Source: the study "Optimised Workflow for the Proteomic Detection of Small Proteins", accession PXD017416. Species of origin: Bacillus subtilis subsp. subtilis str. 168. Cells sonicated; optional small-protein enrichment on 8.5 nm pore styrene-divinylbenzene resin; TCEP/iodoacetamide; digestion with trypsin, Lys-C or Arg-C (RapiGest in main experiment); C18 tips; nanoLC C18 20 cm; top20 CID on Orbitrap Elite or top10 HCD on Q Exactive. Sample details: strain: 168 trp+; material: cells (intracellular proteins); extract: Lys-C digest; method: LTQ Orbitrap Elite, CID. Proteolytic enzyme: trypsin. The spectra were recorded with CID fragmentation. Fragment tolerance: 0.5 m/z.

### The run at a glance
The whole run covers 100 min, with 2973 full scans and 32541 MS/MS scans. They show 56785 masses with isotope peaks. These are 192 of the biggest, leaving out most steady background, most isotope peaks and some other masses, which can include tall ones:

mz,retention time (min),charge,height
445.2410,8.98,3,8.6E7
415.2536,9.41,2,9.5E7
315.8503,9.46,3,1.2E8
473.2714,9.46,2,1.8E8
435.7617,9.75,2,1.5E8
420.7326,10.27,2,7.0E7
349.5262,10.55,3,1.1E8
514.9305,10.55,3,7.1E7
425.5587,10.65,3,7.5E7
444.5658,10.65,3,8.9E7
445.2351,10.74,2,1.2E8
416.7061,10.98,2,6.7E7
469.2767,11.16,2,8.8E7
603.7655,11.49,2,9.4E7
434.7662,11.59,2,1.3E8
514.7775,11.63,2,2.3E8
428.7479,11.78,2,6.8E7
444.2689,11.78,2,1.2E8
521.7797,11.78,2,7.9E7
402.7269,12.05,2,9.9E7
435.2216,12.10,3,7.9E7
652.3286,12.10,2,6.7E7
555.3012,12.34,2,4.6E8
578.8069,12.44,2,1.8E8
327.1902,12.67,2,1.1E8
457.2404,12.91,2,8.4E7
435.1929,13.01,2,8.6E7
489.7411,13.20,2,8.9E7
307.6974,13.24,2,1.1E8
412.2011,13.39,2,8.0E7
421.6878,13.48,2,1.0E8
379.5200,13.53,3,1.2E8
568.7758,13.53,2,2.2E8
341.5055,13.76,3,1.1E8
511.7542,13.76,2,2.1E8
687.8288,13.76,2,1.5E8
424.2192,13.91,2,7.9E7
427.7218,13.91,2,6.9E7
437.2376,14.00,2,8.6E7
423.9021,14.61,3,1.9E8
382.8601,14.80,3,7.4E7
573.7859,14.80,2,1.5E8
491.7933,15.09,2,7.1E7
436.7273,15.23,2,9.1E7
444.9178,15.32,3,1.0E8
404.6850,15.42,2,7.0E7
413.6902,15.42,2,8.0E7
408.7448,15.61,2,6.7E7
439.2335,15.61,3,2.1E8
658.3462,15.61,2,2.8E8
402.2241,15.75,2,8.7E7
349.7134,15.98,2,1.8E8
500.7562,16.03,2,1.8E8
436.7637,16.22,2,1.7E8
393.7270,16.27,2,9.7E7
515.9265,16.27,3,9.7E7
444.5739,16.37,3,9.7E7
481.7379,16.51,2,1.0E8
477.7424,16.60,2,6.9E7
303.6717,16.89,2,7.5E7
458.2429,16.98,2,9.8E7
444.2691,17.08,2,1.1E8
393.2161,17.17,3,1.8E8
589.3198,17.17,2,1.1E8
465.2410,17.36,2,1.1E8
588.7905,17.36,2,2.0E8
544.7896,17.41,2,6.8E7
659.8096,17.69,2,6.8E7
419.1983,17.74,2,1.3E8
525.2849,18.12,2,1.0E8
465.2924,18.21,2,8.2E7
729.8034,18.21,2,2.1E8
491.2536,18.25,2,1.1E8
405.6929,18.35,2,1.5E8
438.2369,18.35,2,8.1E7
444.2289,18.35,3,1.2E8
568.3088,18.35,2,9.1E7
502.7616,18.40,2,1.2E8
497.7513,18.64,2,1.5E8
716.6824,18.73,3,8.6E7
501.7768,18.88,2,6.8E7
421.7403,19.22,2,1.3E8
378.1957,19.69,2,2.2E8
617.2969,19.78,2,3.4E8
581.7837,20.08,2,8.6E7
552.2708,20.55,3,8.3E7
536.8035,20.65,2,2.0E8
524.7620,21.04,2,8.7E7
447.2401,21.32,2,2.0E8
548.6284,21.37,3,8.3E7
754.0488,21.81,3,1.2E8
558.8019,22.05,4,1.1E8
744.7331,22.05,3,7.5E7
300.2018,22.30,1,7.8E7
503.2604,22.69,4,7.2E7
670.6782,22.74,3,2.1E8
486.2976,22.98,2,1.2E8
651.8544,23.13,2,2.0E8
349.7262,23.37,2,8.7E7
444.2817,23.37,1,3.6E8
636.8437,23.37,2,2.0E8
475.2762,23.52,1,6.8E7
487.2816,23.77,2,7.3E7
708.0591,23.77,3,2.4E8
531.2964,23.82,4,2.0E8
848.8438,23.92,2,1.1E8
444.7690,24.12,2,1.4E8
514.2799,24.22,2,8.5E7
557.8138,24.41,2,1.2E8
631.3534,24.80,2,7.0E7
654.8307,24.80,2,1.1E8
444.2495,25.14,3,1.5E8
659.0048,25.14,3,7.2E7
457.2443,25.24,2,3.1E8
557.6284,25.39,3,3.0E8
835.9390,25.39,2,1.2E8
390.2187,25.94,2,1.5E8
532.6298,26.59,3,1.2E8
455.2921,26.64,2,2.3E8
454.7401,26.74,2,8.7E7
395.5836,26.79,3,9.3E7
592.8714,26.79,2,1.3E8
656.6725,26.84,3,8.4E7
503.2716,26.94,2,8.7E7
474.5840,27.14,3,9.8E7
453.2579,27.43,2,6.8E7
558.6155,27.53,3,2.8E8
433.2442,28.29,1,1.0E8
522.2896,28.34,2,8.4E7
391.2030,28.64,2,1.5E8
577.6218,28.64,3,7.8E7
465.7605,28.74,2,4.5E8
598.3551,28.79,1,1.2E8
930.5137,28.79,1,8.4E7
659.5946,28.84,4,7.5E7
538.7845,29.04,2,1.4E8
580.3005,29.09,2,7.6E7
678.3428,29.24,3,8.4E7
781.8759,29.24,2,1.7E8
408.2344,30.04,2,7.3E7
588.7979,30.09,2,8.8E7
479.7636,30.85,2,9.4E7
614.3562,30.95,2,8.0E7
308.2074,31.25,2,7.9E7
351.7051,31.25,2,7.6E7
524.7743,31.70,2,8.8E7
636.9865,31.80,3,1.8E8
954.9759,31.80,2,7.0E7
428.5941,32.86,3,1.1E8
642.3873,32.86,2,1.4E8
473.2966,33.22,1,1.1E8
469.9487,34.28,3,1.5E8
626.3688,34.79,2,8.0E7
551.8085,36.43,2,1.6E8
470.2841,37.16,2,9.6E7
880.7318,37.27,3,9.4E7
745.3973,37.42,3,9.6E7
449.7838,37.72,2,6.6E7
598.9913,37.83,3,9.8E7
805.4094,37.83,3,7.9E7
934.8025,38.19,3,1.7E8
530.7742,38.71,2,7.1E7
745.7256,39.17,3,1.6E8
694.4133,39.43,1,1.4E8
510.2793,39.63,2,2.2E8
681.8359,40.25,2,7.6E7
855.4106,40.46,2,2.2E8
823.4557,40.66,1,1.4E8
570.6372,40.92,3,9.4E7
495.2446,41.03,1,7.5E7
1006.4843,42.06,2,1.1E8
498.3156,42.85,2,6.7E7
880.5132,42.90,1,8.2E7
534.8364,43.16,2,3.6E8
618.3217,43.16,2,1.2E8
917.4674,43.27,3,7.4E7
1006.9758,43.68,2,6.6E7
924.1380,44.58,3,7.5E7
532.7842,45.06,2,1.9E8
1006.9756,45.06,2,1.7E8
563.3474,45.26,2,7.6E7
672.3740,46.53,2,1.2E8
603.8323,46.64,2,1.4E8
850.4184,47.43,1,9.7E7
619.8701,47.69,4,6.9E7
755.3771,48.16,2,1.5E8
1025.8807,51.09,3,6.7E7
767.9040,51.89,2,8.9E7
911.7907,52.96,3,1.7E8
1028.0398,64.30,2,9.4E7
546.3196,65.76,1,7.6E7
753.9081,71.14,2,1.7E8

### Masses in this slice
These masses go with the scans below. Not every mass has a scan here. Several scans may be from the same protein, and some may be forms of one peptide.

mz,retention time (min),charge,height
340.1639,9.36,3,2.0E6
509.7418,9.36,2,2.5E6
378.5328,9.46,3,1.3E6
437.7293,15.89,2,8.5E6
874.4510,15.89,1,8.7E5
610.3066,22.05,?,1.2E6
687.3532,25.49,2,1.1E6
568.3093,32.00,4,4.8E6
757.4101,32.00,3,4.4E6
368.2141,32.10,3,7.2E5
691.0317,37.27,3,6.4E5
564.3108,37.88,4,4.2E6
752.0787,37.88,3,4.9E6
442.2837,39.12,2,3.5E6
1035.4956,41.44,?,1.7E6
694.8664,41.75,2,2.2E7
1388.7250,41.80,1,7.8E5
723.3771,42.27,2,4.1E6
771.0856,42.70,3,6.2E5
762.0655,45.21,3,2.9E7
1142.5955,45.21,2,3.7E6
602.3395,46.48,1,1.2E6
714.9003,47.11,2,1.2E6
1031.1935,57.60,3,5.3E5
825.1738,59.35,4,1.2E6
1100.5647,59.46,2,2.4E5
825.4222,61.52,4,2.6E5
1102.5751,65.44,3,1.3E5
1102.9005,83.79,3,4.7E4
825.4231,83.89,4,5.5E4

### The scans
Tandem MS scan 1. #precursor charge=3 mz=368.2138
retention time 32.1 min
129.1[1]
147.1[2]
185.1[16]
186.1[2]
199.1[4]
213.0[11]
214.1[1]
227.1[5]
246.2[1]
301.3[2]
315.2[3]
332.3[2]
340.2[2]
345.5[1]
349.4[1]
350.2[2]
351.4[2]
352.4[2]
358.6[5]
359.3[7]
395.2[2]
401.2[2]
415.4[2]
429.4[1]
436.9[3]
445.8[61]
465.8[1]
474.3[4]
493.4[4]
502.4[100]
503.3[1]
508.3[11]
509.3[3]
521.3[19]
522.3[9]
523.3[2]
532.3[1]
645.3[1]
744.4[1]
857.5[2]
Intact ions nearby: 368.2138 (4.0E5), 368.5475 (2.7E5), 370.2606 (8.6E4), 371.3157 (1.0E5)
Peak labels: 185.1 (a2 or b3++), 213.0 (b2), 315.2 (b5++), 358.6 (y6-H2O++), 359.3 (y3), 436.9 (y7-H2O++), 445.8 (y7++), 474.3 (y4), 493.4 (y8-H2O++), 502.4 (y8++)
Sequence: VLRMEDLVK 99%
Source protein: Fructose-1,6-bisphosphatase class 2 (glpX, Q03224)

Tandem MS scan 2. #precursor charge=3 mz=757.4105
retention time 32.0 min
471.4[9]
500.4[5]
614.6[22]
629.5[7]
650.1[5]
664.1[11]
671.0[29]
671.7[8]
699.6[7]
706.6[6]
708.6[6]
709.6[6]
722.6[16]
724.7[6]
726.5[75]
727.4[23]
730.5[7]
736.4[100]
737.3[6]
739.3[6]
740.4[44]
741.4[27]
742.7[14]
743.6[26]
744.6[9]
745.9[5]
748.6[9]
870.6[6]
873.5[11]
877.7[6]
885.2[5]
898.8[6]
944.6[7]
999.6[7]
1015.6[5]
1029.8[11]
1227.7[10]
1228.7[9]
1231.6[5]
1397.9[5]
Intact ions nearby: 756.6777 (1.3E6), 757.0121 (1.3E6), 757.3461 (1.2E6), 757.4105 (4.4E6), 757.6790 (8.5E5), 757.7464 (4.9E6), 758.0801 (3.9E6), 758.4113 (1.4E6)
Peak labels: 471.4 (y4), 500.4 (b9++), 614.6 (b11++), 629.5 (y6), 664.1 (b12++), 699.6 (b13++), 708.6 (y7-H2O), 709.6 (y7-NH3), 724.7 (y20+++), 726.5 (y7), 727.4 (y7 isotope), 740.4 (b7-NH3), 741.4 (b7-NH3 isotope), 748.6 (y14-H2O++), 870.6 (b8), 873.5 (y8), 885.2 (y16++), 944.6 (y9), 999.6 (b9), 1029.8 (y19++), 1227.7 (b11), 1228.7 (b11 isotope), 1397.9 (b13)
Sequence: VISSDRVLELDVAM(ox)PGTPRAK 98%
Source protein: Organic hydroperoxide resistance protein OhrA (ohrA, O34762)

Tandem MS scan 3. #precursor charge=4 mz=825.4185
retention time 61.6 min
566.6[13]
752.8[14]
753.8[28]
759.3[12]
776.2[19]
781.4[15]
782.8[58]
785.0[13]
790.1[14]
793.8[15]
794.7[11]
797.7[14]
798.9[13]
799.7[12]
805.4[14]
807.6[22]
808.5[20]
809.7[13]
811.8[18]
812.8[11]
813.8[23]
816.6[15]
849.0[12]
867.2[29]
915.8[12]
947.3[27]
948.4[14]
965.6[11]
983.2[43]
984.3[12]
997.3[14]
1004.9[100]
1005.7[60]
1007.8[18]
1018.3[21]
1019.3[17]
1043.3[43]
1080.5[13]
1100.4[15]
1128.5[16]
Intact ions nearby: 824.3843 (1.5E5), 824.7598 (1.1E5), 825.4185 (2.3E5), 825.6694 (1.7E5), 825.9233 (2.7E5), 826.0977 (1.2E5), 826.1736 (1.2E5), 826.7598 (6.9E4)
Peak labels: 983.2 (y17++), 1004.9 (y27+++), 1043.3 (y28+++ or b10), 1100.4 (y19++ or b11), 1128.5 (y20++)
Sequence: ATNPEQLFAAGYAAC(cam)FDSALQ(deam)LVARTERVK 35%; or ATNPEQLFAAGYAAC(cam)FDSALQLVARTER(cit)VK 25%; or ATNPEQLFAAGYAAC(cam)FDSALQLVAR(cit)TERVK 20%
Too few site-determining ions to place the modification firmly.
Source protein: Organic hydroperoxide resistance protein OhrA (ohrA, O34762), if the peptide is right

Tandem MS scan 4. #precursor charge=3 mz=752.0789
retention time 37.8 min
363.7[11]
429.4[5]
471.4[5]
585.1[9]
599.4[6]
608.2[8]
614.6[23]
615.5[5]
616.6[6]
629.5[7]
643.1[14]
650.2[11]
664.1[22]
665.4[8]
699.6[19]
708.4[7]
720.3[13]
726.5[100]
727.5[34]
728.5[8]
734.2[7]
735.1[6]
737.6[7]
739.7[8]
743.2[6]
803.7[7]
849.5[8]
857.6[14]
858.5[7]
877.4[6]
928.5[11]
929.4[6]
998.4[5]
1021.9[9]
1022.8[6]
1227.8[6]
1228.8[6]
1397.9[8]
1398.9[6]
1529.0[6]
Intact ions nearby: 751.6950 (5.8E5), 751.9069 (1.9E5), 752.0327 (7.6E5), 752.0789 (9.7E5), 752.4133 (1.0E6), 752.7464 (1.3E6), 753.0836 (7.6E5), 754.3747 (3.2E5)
Compared with scan 2, this peptide measures about 15.99 Da lighter. Shared peaks include that scan's b11, b11++, b12++, b13, b13++, y4, y6 and y7. Moved by the same mass, divided by the ion's charge: scan 2's y8 to 857.6, y9 to 928.5, y16++ to 877.4, y19++ to 1021.9.
Peak labels: 363.7 (y7++), 429.4 (y8++), 471.4 (y4), 585.1 (y16+++), 614.6 (b11++), 629.5 (y6), 664.1 (b12++), 699.6 (b13++), 708.4 (y7-H2O), 726.5 (y7), 727.5 (y7 isotope), 857.6 (y8), 858.5 (y8 isotope), 877.4 (y16++), 928.5 (y9), 929.4 (y9 isotope), 1021.9 (y19++), 1227.8 (b11), 1228.8 (b11 isotope), 1397.9 (b13), 1398.9 (b13 isotope), 1529.0 (b14)
Sequence: VISSDRVLELDVAMPGTPRAK 90%
Source protein: Organic hydroperoxide resistance protein OhrA (ohrA, O34762)

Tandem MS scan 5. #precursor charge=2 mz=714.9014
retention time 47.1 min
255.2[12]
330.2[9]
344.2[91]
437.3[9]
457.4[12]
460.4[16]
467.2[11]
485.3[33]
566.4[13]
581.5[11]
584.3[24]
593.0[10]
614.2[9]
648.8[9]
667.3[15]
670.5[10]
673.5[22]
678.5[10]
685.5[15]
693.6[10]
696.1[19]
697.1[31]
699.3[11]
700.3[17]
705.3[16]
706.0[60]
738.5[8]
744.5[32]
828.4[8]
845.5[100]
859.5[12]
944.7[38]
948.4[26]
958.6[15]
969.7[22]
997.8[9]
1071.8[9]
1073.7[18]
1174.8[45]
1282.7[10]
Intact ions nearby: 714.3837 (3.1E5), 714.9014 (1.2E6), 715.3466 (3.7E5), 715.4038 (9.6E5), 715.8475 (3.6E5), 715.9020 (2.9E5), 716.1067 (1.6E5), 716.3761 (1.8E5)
Peak labels: 255.2 (b2), 457.4 (a4), 460.4 (y4), 467.2 (b4-H2O), 485.3 (b4), 566.4 (b5-H2O), 584.3 (b5), 667.3 (b6-H2O), 673.5 (y6), 685.5 (b6), 706.0 (prec-H2O++), 738.5 (b7-H2O), 744.5 (y7), 845.5 (y8), 944.7 (y9), 969.7 (b9), 1073.7 (y10), 1174.8 (y11), 1282.7 (b12)
Sequence: (+26)-VETEVTANVSLLK 65%
Source protein: Organic hydroperoxide resistance protein OhrA (ohrA, O34762), if the peptide is right

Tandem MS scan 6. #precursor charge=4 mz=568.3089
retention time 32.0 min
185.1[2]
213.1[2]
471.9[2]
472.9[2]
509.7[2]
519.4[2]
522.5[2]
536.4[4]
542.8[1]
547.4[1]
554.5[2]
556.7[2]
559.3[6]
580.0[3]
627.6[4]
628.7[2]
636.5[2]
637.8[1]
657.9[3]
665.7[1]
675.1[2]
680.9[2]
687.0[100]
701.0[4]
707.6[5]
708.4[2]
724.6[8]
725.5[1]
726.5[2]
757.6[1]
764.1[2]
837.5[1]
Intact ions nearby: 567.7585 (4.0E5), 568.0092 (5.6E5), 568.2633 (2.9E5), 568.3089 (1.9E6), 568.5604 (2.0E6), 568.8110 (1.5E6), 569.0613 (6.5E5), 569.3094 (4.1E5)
Peak labels: 580.0 (y11++), 636.5 (y12++), 657.9 (y18+++), 687.0 (y19+++), 701.0 (y13++), 724.6 (y20+++)
Sequence: VISSDRVLELDVAM(ox)PGTPRAK 98%
Source protein: Organic hydroperoxide resistance protein OhrA (ohrA, O34762)

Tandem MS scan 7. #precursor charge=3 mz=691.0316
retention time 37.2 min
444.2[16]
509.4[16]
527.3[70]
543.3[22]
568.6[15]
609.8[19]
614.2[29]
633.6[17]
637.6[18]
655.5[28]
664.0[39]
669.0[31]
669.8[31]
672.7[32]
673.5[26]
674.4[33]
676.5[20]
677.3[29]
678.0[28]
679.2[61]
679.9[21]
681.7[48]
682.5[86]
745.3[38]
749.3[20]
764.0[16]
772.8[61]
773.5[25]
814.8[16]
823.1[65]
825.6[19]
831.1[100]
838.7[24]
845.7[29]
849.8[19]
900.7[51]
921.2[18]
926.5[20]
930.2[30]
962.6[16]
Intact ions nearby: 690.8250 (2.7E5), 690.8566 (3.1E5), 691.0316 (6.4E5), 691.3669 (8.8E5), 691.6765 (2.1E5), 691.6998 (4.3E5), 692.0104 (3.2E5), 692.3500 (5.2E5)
Compared with scan 2, the neutral mass is about 199.14 Da lighter. The peaks in common include that scan's b12++. Moved by the same mass, divided by the ion's charge: that scan's y7 to 527.3 (y5 here), y8 to 674.4 (y6 here), y9 to 745.3 (y7 here), y19++ to 930.2 (y17++ here).
Peak labels: 527.3 (y5), 664.0 (b12++), 674.4 (y6), 745.3 (y7), 764.0 (b14-H2O++), 772.8 (b14++), 849.8 (b16++), 900.7 (b17++), 930.2 (y17++)
Sequence: VISSDRVLELDVAM(ox)PGTPR 90%
Source protein: Organic hydroperoxide resistance protein OhrA (ohrA, O34762)

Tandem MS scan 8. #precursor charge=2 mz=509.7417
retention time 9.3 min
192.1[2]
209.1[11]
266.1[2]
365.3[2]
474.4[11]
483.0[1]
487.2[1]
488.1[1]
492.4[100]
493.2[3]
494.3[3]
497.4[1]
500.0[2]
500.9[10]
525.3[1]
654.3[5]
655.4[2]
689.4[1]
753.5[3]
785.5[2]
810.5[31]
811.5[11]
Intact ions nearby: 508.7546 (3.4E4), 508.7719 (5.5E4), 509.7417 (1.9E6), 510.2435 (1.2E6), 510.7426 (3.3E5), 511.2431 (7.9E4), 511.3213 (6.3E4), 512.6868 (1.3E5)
Peak labels: 209.1 (b2), 365.3 (b4), 474.4 (y8++), 494.3 (y4), 500.9 (prec-H2O++), 525.3 (b5), 654.3 (y5), 655.4 (y5 isotope), 753.5 (y6), 810.5 (y7), 811.5 (y7 isotope)
Sequence: AHGVC(cam)PYSK 99%
Source protein: Organic hydroperoxide resistance protein OhrA (ohrA, O34762)

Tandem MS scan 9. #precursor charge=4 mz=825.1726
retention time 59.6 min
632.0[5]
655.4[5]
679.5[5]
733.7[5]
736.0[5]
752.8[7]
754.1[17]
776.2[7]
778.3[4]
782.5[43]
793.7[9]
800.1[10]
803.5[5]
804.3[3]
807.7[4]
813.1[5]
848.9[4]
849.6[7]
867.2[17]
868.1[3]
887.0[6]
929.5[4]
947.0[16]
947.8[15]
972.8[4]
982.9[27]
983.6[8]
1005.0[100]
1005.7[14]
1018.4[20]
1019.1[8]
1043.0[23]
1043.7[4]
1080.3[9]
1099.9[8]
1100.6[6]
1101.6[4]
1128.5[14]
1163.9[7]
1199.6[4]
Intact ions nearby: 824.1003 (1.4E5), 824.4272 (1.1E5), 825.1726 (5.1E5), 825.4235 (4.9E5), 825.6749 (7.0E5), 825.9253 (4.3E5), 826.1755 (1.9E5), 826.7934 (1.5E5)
Peak labels: 793.7 (y14++), 800.1 (y22+++), 867.2 (y15++), 947.0 (y16++), 982.9 (y17++), 1005.0 (y27+++), 1018.4 (y18++ or b28+++), 1100.6 (b11), 1101.6 (b11 isotope), 1128.5 (y20++)
Sequence: ATNPEQLFAAGYAAC(cam)FDSALQLVARTERVK 99%
Source protein: Organic hydroperoxide resistance protein OhrA (ohrA, O34762)

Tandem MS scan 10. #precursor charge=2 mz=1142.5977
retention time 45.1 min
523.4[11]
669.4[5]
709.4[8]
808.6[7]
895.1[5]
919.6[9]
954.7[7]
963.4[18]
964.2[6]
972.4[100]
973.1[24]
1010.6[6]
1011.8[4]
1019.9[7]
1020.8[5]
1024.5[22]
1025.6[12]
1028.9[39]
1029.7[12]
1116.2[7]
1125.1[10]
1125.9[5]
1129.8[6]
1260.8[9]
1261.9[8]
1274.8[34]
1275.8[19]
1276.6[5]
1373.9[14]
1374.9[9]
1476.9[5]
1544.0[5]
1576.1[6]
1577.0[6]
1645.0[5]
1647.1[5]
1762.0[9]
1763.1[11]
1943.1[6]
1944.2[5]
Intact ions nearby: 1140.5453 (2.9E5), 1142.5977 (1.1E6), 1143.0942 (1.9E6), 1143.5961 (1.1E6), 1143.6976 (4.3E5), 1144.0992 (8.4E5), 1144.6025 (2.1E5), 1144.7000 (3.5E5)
Peak labels: 523.4 (y4), 709.4 (y6), 808.6 (y7), 895.1 (y17++), 919.6 (y8-H2O), 963.4 (y19-H2O++), 972.4 (y19++), 1010.6 (b11), 1024.5 (y9), 1025.6 (y9 isotope), 1028.9 (y20++), 1129.8 (b12-H2O), 1260.8 (b13), 1261.9 (b13 isotope), 1274.8 (y11), 1275.8 (y11 isotope), 1373.9 (y12), 1374.9 (y12 isotope), 1476.9 (b15), 1544.0 (y14), 1576.1 (b16), 1577.0 (b16 isotope), 1645.0 (y15), 1647.1 (b17), 1762.0 (b18), 1763.1 (b18 isotope), 1943.1 (y19), 1944.2 (y19 isotope)
Sequence: VELPGGSTGLVHISEVADNYVK 99%
Source protein: Uncharacterized protein YabR (yabR, P37560)

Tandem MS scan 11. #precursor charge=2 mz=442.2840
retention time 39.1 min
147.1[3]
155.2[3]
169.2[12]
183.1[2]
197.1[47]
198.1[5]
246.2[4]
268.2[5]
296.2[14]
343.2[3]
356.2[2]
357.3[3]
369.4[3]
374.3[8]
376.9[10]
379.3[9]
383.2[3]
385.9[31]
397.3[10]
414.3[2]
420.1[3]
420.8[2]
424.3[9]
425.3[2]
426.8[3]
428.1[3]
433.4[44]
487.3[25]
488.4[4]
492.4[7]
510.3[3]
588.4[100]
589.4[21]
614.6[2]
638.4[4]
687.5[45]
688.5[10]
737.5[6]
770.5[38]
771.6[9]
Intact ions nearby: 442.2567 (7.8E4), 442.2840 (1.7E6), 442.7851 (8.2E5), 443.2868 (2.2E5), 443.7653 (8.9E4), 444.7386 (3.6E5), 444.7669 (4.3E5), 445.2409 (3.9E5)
Peak labels: nothing assigned
Sequence: no reliable match

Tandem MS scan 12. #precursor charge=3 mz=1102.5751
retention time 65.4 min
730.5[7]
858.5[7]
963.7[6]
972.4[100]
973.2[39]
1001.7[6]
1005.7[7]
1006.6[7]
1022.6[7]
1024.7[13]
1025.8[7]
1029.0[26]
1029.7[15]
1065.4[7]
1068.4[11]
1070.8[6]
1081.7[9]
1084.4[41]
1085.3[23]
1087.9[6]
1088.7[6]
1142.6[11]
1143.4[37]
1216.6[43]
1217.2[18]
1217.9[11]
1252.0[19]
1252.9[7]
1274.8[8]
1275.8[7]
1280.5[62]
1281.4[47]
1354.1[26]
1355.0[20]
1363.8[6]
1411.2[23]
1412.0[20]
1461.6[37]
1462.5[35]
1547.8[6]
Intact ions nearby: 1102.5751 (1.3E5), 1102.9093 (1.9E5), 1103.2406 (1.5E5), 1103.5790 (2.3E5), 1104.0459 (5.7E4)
Against scan 10, the neutral mass is about 1021.52 Da heavier. The peaks in common include scan 10's y9, y11, y19++ and y20++.
Peak labels: 730.5 (b7-NH3), 972.4 (y19++), 1022.6 (b10), 1024.7 (y9), 1025.8 (y9 isotope), 1029.0 (y20++), 1142.6 (y22++), 1216.6 (y23++), 1252.0 (y24++), 1274.8 (y11), 1275.8 (y11 isotope), 1280.5 (y25++), 1354.1 (y26++), 1363.8 (b13), 1411.2 (y27++), 1461.6 (y28++)
Sequence: ITGITNFGAFVELPGGSTGLVHISEVADNYVK 90%
Source protein: Uncharacterized protein YabR (yabR, P37560)

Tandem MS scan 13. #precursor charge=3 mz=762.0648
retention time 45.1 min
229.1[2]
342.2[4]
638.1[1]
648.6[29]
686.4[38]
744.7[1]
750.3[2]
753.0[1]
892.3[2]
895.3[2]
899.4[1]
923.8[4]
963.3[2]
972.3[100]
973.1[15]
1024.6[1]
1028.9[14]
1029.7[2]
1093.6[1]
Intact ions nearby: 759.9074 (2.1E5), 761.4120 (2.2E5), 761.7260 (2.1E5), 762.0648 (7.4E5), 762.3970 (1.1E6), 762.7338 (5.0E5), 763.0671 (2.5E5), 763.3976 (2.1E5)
Same neutral mass as scan 10, at another charge and at about the same time. Shared peaks include that scan's y9, y17++, y19++ and y20++.
Peak labels: 229.1 (b2), 342.2 (b3), 648.6 (y19+++), 686.4 (y20+++), 895.3 (y17++), 923.8 (y18++), 972.3 (y19++), 1024.6 (y9), 1028.9 (y20++)
Sequence: VELPGGSTGLVHISEVADNYVK 90%
Source protein: Uncharacterized protein YabR (yabR, P37560)

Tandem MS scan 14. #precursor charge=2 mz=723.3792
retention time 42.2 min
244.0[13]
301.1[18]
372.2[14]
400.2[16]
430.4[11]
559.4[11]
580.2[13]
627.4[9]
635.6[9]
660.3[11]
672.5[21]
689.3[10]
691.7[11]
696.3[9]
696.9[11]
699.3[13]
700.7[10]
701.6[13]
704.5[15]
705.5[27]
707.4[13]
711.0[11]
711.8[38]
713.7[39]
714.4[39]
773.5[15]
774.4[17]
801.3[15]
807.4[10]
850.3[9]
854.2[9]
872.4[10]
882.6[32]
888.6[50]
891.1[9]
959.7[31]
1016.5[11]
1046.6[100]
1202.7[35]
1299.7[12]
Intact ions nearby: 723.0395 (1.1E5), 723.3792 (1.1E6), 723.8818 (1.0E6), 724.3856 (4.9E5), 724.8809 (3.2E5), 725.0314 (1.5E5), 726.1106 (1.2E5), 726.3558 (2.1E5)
Peak labels: 244.0 (b2), 301.1 (b3), 372.2 (a4), 400.2 (b4), 430.4 (y4), 559.4 (y5), 672.5 (y6), 714.4 (prec-H2O++), 774.4 (b8), 888.6 (y8), 959.7 (y9), 1016.5 (b10), 1046.6 (y10), 1202.7 (y12), 1299.7 (b13)
Sequence: (cam)-GEGVSASELEALVK 40%; or GE(cam)GVSASELEALVK 30%
Too few site-determining ions to place the modification firmly.
Source protein: Organic hydroperoxide resistance protein OhrA (ohrA, O34762), if the peptide is right

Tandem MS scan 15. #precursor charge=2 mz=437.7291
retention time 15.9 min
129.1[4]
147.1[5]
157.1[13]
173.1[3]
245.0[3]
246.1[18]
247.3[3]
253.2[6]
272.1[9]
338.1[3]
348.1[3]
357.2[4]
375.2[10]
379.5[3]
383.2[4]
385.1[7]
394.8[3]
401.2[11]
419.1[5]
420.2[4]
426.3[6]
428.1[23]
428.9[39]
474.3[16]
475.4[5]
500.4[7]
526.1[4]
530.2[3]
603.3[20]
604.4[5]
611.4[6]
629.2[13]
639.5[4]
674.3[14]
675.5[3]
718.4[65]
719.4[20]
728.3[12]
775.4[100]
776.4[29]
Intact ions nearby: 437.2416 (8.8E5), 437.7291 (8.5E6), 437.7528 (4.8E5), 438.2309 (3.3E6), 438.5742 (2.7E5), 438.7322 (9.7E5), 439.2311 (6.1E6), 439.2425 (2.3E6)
Peak labels: 147.1 (y1), 157.1 (b2), 246.1 (y2), 272.1 (b3), 357.2 (y3-H2O), 375.2 (y3), 383.2 (b4-H2O), 401.2 (b4), 428.9 (prec-H2O++), 474.3 (y4), 475.4 (y4 isotope), 500.4 (b5), 603.3 (y5), 604.4 (y5 isotope), 611.4 (b6-H2O), 629.2 (b6), 718.4 (y6), 719.4 (y6 isotope), 728.3 (b7), 775.4 (y7), 776.4 (y7 isotope)
Sequence: VGDQ(deam)VEVK 99%
Source protein: Uncharacterized protein YabR (yabR, P37560)

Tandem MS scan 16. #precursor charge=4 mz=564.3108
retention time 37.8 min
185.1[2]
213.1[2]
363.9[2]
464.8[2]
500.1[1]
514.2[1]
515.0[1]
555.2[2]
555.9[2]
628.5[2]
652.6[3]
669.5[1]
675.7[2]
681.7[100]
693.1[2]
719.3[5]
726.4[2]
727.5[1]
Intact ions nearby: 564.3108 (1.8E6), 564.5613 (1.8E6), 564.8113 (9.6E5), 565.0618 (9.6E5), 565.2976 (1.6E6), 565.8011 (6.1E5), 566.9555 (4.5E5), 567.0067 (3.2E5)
Against scan 6, the neutral mass is about 15.99 Da lighter. Shifted by that mass, divided by the ion's charge: scan 6's y12++ to 628.5, y13++ to 693.1, y18+++ to 652.6, y19+++ to 681.7, y20+++ to 719.3.
Peak labels: 628.5 (y12++), 652.6 (y18+++), 681.7 (y19+++), 693.1 (y13++), 719.3 (y20+++)
Sequence: VISSDRVLELDVAMPGTPRAK 90%
Source protein: Organic hydroperoxide resistance protein OhrA (ohrA, O34762)

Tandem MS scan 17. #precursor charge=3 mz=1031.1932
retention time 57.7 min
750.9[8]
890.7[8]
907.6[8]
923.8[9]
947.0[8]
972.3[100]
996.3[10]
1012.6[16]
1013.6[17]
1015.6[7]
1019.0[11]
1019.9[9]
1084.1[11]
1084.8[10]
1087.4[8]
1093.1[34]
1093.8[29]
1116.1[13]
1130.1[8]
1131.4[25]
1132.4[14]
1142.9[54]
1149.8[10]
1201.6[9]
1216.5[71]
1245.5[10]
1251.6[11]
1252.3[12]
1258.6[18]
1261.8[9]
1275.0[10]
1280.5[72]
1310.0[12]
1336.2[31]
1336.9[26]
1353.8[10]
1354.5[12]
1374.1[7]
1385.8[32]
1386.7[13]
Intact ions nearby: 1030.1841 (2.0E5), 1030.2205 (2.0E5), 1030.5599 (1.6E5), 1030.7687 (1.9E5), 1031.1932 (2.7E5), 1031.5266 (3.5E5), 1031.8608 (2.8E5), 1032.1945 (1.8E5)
Compared with scan 12, this peptide measures about 214.15 Da lighter. Recurring here: that scan's y19++, y23++, y24++, y25++ and y26++.
Peak labels: 907.6 (b9), 923.8 (y18++), 972.3 (y19++), 1093.1 (y21++), 1142.9 (y22++ or b23++), 1216.5 (y23++), 1251.6 (y24++), 1280.5 (y25++), 1353.8 (y26++)
Sequence: GITNFGAFVELPGGSTGLVHISEVADNYVK 90%
Source protein: Uncharacterized protein YabR (yabR, P37560)

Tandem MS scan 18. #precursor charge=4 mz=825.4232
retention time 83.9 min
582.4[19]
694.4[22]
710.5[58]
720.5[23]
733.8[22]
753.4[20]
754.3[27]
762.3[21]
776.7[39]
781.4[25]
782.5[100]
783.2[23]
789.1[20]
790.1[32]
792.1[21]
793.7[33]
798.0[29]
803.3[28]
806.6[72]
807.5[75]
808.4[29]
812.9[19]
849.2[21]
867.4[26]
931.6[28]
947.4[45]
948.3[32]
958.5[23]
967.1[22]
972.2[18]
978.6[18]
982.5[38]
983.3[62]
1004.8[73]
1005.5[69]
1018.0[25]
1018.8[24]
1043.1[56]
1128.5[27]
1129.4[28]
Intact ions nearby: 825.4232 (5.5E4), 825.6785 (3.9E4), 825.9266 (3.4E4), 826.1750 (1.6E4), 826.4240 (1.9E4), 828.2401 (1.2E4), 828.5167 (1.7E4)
Peak labels: 754.3 (b7), 793.7 (y14++), 867.4 (y15++), 947.4 (y16++), 958.5 (y8), 982.5 (y17++), 1004.8 (y27+++), 1018.0 (y18++), 1128.5 (y20++)
Sequence: ATNPEQLFAAGYAAC(cam)FDSALQLVARTERVK with an M+1 precursor 85%
Source protein: Organic hydroperoxide resistance protein OhrA (ohrA, O34762)

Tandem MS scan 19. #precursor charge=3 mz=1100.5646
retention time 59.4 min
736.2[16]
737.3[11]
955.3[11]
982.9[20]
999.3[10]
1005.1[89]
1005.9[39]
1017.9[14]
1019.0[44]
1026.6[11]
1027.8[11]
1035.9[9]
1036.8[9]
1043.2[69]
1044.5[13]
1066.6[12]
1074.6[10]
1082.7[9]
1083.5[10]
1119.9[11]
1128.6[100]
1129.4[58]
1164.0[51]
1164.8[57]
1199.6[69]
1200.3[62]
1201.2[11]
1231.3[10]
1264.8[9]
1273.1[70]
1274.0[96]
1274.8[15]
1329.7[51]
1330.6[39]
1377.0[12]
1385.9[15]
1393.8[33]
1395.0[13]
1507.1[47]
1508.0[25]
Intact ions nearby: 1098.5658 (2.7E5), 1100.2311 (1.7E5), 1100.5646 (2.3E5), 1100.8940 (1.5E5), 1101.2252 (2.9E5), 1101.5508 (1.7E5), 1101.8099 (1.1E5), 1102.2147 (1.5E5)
Peak labels: 736.2 (b7-H2O or y13++), 982.9 (y17++), 1005.1 (y27+++), 1026.6 (b10-NH3), 1043.2 (y28+++ or b10), 1083.5 (b11-NH3), 1128.6 (y20++), 1164.0 (y21++), 1199.6 (y22++), 1273.1 (y23++), 1329.7 (y24++), 1393.8 (y25++), 1507.1 (y27++)
Sequence: ATNPEQLFAAGYAAC(cam)FDSALQ(deam)LVARTERVK with an M+1 precursor 80%
Source protein: Organic hydroperoxide resistance protein OhrA (ohrA, O34762), if the peptide is right

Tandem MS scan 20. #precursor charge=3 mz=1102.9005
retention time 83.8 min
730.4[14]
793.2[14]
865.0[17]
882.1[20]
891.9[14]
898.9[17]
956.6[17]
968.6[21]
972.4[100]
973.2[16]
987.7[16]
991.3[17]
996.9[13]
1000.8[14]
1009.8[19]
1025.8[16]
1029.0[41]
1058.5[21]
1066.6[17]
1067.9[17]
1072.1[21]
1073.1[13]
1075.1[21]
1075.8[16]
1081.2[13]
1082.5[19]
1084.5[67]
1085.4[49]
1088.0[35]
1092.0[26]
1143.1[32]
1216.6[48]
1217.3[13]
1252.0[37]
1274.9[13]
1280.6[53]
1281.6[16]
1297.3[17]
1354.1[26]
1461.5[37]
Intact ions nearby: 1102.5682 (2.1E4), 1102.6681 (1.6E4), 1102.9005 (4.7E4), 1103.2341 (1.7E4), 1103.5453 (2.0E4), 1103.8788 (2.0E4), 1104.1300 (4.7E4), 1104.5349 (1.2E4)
Against scan 12, this peptide measures about 0.98 Da heavier. The peaks in common include scan 12's y19++, y20++, y23++, y24++, y25++, y26++ and y28++.
Peak labels: 730.4 (b7-NH3), 882.1 (b18++), 972.4 (y19++), 1029.0 (y20++), 1143.1 (y22++), 1216.6 (y23++), 1252.0 (y24++), 1280.6 (y25++), 1354.1 (y26++), 1461.5 (y28++)
Sequence: ITGITNFGAFVELPGGSTGLVHISEVADN(deam)YVK 55%
Source protein: Uncharacterized protein YabR (yabR, P37560), if the peptide is right

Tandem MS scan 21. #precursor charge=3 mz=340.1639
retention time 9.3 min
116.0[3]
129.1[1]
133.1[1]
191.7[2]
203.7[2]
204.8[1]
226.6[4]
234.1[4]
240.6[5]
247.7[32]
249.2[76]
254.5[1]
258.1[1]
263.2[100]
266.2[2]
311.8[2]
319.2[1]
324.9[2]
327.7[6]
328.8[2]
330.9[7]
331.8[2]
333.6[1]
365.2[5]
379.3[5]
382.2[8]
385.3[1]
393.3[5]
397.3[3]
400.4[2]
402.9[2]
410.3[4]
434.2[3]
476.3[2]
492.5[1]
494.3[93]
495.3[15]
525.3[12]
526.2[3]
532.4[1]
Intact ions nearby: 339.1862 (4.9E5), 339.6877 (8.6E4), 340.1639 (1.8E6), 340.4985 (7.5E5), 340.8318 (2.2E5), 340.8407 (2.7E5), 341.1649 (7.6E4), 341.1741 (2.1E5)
Same neutral mass as scan 8, at another charge and at about the same time. The peaks in common include that scan's b4, b5 and y4.
Peak labels: 234.1 (y2), 247.7 (y4++), 263.2 (b5++), 266.2 (b3), 327.7 (y5++), 365.2 (b4), 379.3 (y3-H2O), 393.3 (b7++), 397.3 (y3), 494.3 (y4), 495.3 (y4 isotope), 525.3 (b5), 526.2 (b5 isotope)
Sequence: AHGVC(cam)PYSK 99%
Source protein: Organic hydroperoxide resistance protein OhrA (ohrA, O34762)

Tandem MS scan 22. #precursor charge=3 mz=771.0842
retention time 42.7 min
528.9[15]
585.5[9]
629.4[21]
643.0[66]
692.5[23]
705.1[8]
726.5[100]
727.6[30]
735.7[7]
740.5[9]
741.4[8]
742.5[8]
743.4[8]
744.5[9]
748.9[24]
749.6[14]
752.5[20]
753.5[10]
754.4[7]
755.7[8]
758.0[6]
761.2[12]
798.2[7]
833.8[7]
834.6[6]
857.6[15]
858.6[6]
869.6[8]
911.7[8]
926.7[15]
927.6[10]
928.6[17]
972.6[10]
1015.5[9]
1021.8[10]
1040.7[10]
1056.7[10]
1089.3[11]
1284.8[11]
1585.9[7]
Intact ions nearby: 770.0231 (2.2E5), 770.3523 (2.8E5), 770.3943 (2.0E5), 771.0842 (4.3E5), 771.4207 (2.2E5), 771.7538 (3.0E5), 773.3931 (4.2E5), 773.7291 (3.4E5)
Relative to scan 4, the neutral mass is about 57.02 Da heavier. Shared peaks include scan 4's y6, y7, y8, y9 and y19++. Shifted by that mass, divided by the ion's charge: scan 4's b11 to 1284.8, b11++ to 643.0, b12++ to 692.5, b14 to 1585.9.
Peak labels: 528.9 (b9++), 585.5 (b10++), 629.4 (y6), 643.0 (b11++), 692.5 (b12++), 726.5 (y7), 727.6 (y7 isotope), 740.5 (y14-H2O++), 749.6 (y14++), 857.6 (y8), 858.6 (y8 isotope), 928.6 (y9), 1021.8 (y19++), 1056.7 (b9), 1284.8 (b11), 1585.9 (b14)
Sequence: (cam)-VISSDRVLELDVAMPGTPRAK 65%
Source protein: Organic hydroperoxide resistance protein OhrA (ohrA, O34762), if the peptide is right

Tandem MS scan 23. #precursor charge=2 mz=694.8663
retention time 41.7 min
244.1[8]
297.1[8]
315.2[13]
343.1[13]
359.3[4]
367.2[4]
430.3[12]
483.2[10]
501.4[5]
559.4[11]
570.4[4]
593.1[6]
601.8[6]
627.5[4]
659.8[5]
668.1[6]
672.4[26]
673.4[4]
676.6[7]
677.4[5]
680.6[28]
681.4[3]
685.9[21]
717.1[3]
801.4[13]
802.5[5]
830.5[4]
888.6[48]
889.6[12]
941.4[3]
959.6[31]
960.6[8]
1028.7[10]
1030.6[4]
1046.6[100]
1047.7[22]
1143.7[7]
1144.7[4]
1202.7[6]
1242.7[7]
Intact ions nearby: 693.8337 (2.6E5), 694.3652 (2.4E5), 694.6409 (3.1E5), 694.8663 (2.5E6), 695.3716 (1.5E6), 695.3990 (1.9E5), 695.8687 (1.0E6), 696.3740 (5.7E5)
Peak labels: 244.1 (b3), 315.2 (a4), 343.1 (b4), 359.3 (y3), 430.3 (y4 or b5), 483.2 (b6-H2O), 501.4 (b6), 559.4 (y5), 570.4 (b7-H2O), 601.8 (y12++), 672.4 (y6), 673.4 (y6 isotope), 685.9 (prec-H2O++), 801.4 (y7), 830.5 (b9), 888.6 (y8), 889.6 (y8 isotope), 959.6 (y9), 960.6 (y9 isotope), 1028.7 (y10-H2O), 1030.6 (b11), 1046.6 (y10), 1047.7 (y10 isotope), 1143.7 (b12), 1144.7 (b12 isotope), 1202.7 (y12), 1242.7 (b13)
Sequence: GEGVSASELEALVK 99%
Source protein: Organic hydroperoxide resistance protein OhrA (ohrA, O34762)

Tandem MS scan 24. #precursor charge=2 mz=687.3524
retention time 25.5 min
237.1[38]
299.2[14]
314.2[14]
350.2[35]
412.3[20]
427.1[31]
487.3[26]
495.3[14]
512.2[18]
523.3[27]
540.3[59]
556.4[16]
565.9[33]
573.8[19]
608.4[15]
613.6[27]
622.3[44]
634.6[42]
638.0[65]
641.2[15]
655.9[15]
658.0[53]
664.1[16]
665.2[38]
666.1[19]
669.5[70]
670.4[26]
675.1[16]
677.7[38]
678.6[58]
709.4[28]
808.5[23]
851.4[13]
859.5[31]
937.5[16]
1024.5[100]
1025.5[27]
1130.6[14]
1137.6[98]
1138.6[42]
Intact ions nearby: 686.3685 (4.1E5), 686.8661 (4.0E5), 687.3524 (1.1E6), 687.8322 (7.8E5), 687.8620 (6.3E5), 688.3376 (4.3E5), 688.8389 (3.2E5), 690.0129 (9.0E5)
Against scan 10, this peptide measures about 910.49 Da lighter. Shared peaks include scan 10's y4, y6, y7 and y9. Shifted by that mass: that scan's b13 to 350.2 (b3 here), b18 to 851.4 (b8 here).
Peak labels: 237.1 (b2), 350.2 (b3), 523.3 (y4), 638.0 (y11++), 678.6 (prec-H2O++), 709.4 (y6), 808.5 (y7), 851.4 (b8), 937.5 (y8), 1024.5 (y9), 1025.5 (y9 isotope), 1137.6 (y10), 1138.6 (y10 isotope)
Sequence: VHISEVADNYVK 90%
Source protein: Uncharacterized protein YabR (yabR, P37560)

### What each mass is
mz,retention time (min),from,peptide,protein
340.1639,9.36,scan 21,AHGVC(cam)PYSK,ohrA
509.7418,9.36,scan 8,AHGVC(cam)PYSK,ohrA
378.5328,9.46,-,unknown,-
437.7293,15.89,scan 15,VGDQ(deam)VEVK,yabR
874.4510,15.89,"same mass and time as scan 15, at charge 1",VGDQ(deam)VEVK,yabR
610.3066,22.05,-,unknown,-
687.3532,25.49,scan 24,VHISEVADNYVK,yabR
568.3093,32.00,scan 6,VISSDRVLELDVAM(ox)PGTPRAK,ohrA
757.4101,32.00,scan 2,VISSDRVLELDVAM(ox)PGTPRAK,ohrA
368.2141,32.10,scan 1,VLRMEDLVK,glpX
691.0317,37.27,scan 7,VISSDRVLELDVAM(ox)PGTPR,ohrA
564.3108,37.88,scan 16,VISSDRVLELDVAMPGTPRAK,ohrA
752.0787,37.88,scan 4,VISSDRVLELDVAMPGTPRAK,ohrA
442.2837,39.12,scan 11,unknown,-
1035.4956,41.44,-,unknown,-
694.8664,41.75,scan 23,GEGVSASELEALVK,ohrA
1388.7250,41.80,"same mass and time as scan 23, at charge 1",GEGVSASELEALVK,ohrA
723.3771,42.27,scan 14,(cam)-GEGVSASELEALVK (only a guess),"ohrA, if the peptide is right"
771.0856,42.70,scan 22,(cam)-VISSDRVLELDVAMPGTPRAK (uncertain),"ohrA, if the peptide is right"
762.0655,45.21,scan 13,VELPGGSTGLVHISEVADNYVK,yabR
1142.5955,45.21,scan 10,VELPGGSTGLVHISEVADNYVK,yabR
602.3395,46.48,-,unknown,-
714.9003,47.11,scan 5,(+26)-VETEVTANVSLLK (uncertain),"ohrA, if the peptide is right"
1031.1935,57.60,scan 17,GITNFGAFVELPGGSTGLVHISEVADNYVK,yabR
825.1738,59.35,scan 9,ATNPEQLFAAGYAAC(cam)FDSALQLVARTERVK,ohrA
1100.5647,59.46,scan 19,ATNPEQLFAAGYAAC(cam)FDSALQ(deam)LVARTERVK with an M+1 precursor (uncertain),"ohrA, if the peptide is right"
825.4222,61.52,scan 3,ATNPEQLFAAGYAAC(cam)FDSALQ(deam)LVARTERVK (only a guess),"ohrA, if the peptide is right"
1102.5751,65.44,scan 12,ITGITNFGAFVELPGGSTGLVHISEVADNYVK,yabR
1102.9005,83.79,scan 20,ITGITNFGAFVELPGGSTGLVHISEVADN(deam)YVK (uncertain),"yabR, if the peptide is right"
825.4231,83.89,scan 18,ATNPEQLFAAGYAAC(cam)FDSALQLVARTERVK with an M+1 precursor,ohrA

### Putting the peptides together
- Scans 2, 4, 6, 7, 8, 9, 16, 18, 21 and 23: 5 peptides of Organic hydroperoxide resistance protein OhrA (ohrA, O34762). These scans cover residues 20-40, 45-74, 104-117 and 119-127 of its 141 residues. Scans 3, 5, 14, 19 and 22 may belong here too.
- Scans 10, 12, 13, 15, 17 and 24: 5 peptides of Uncharacterized protein YabR (yabR, P37560). These scans cover residues 13-44 and 52-59 of its 128 residues. Scan 20 may belong here too.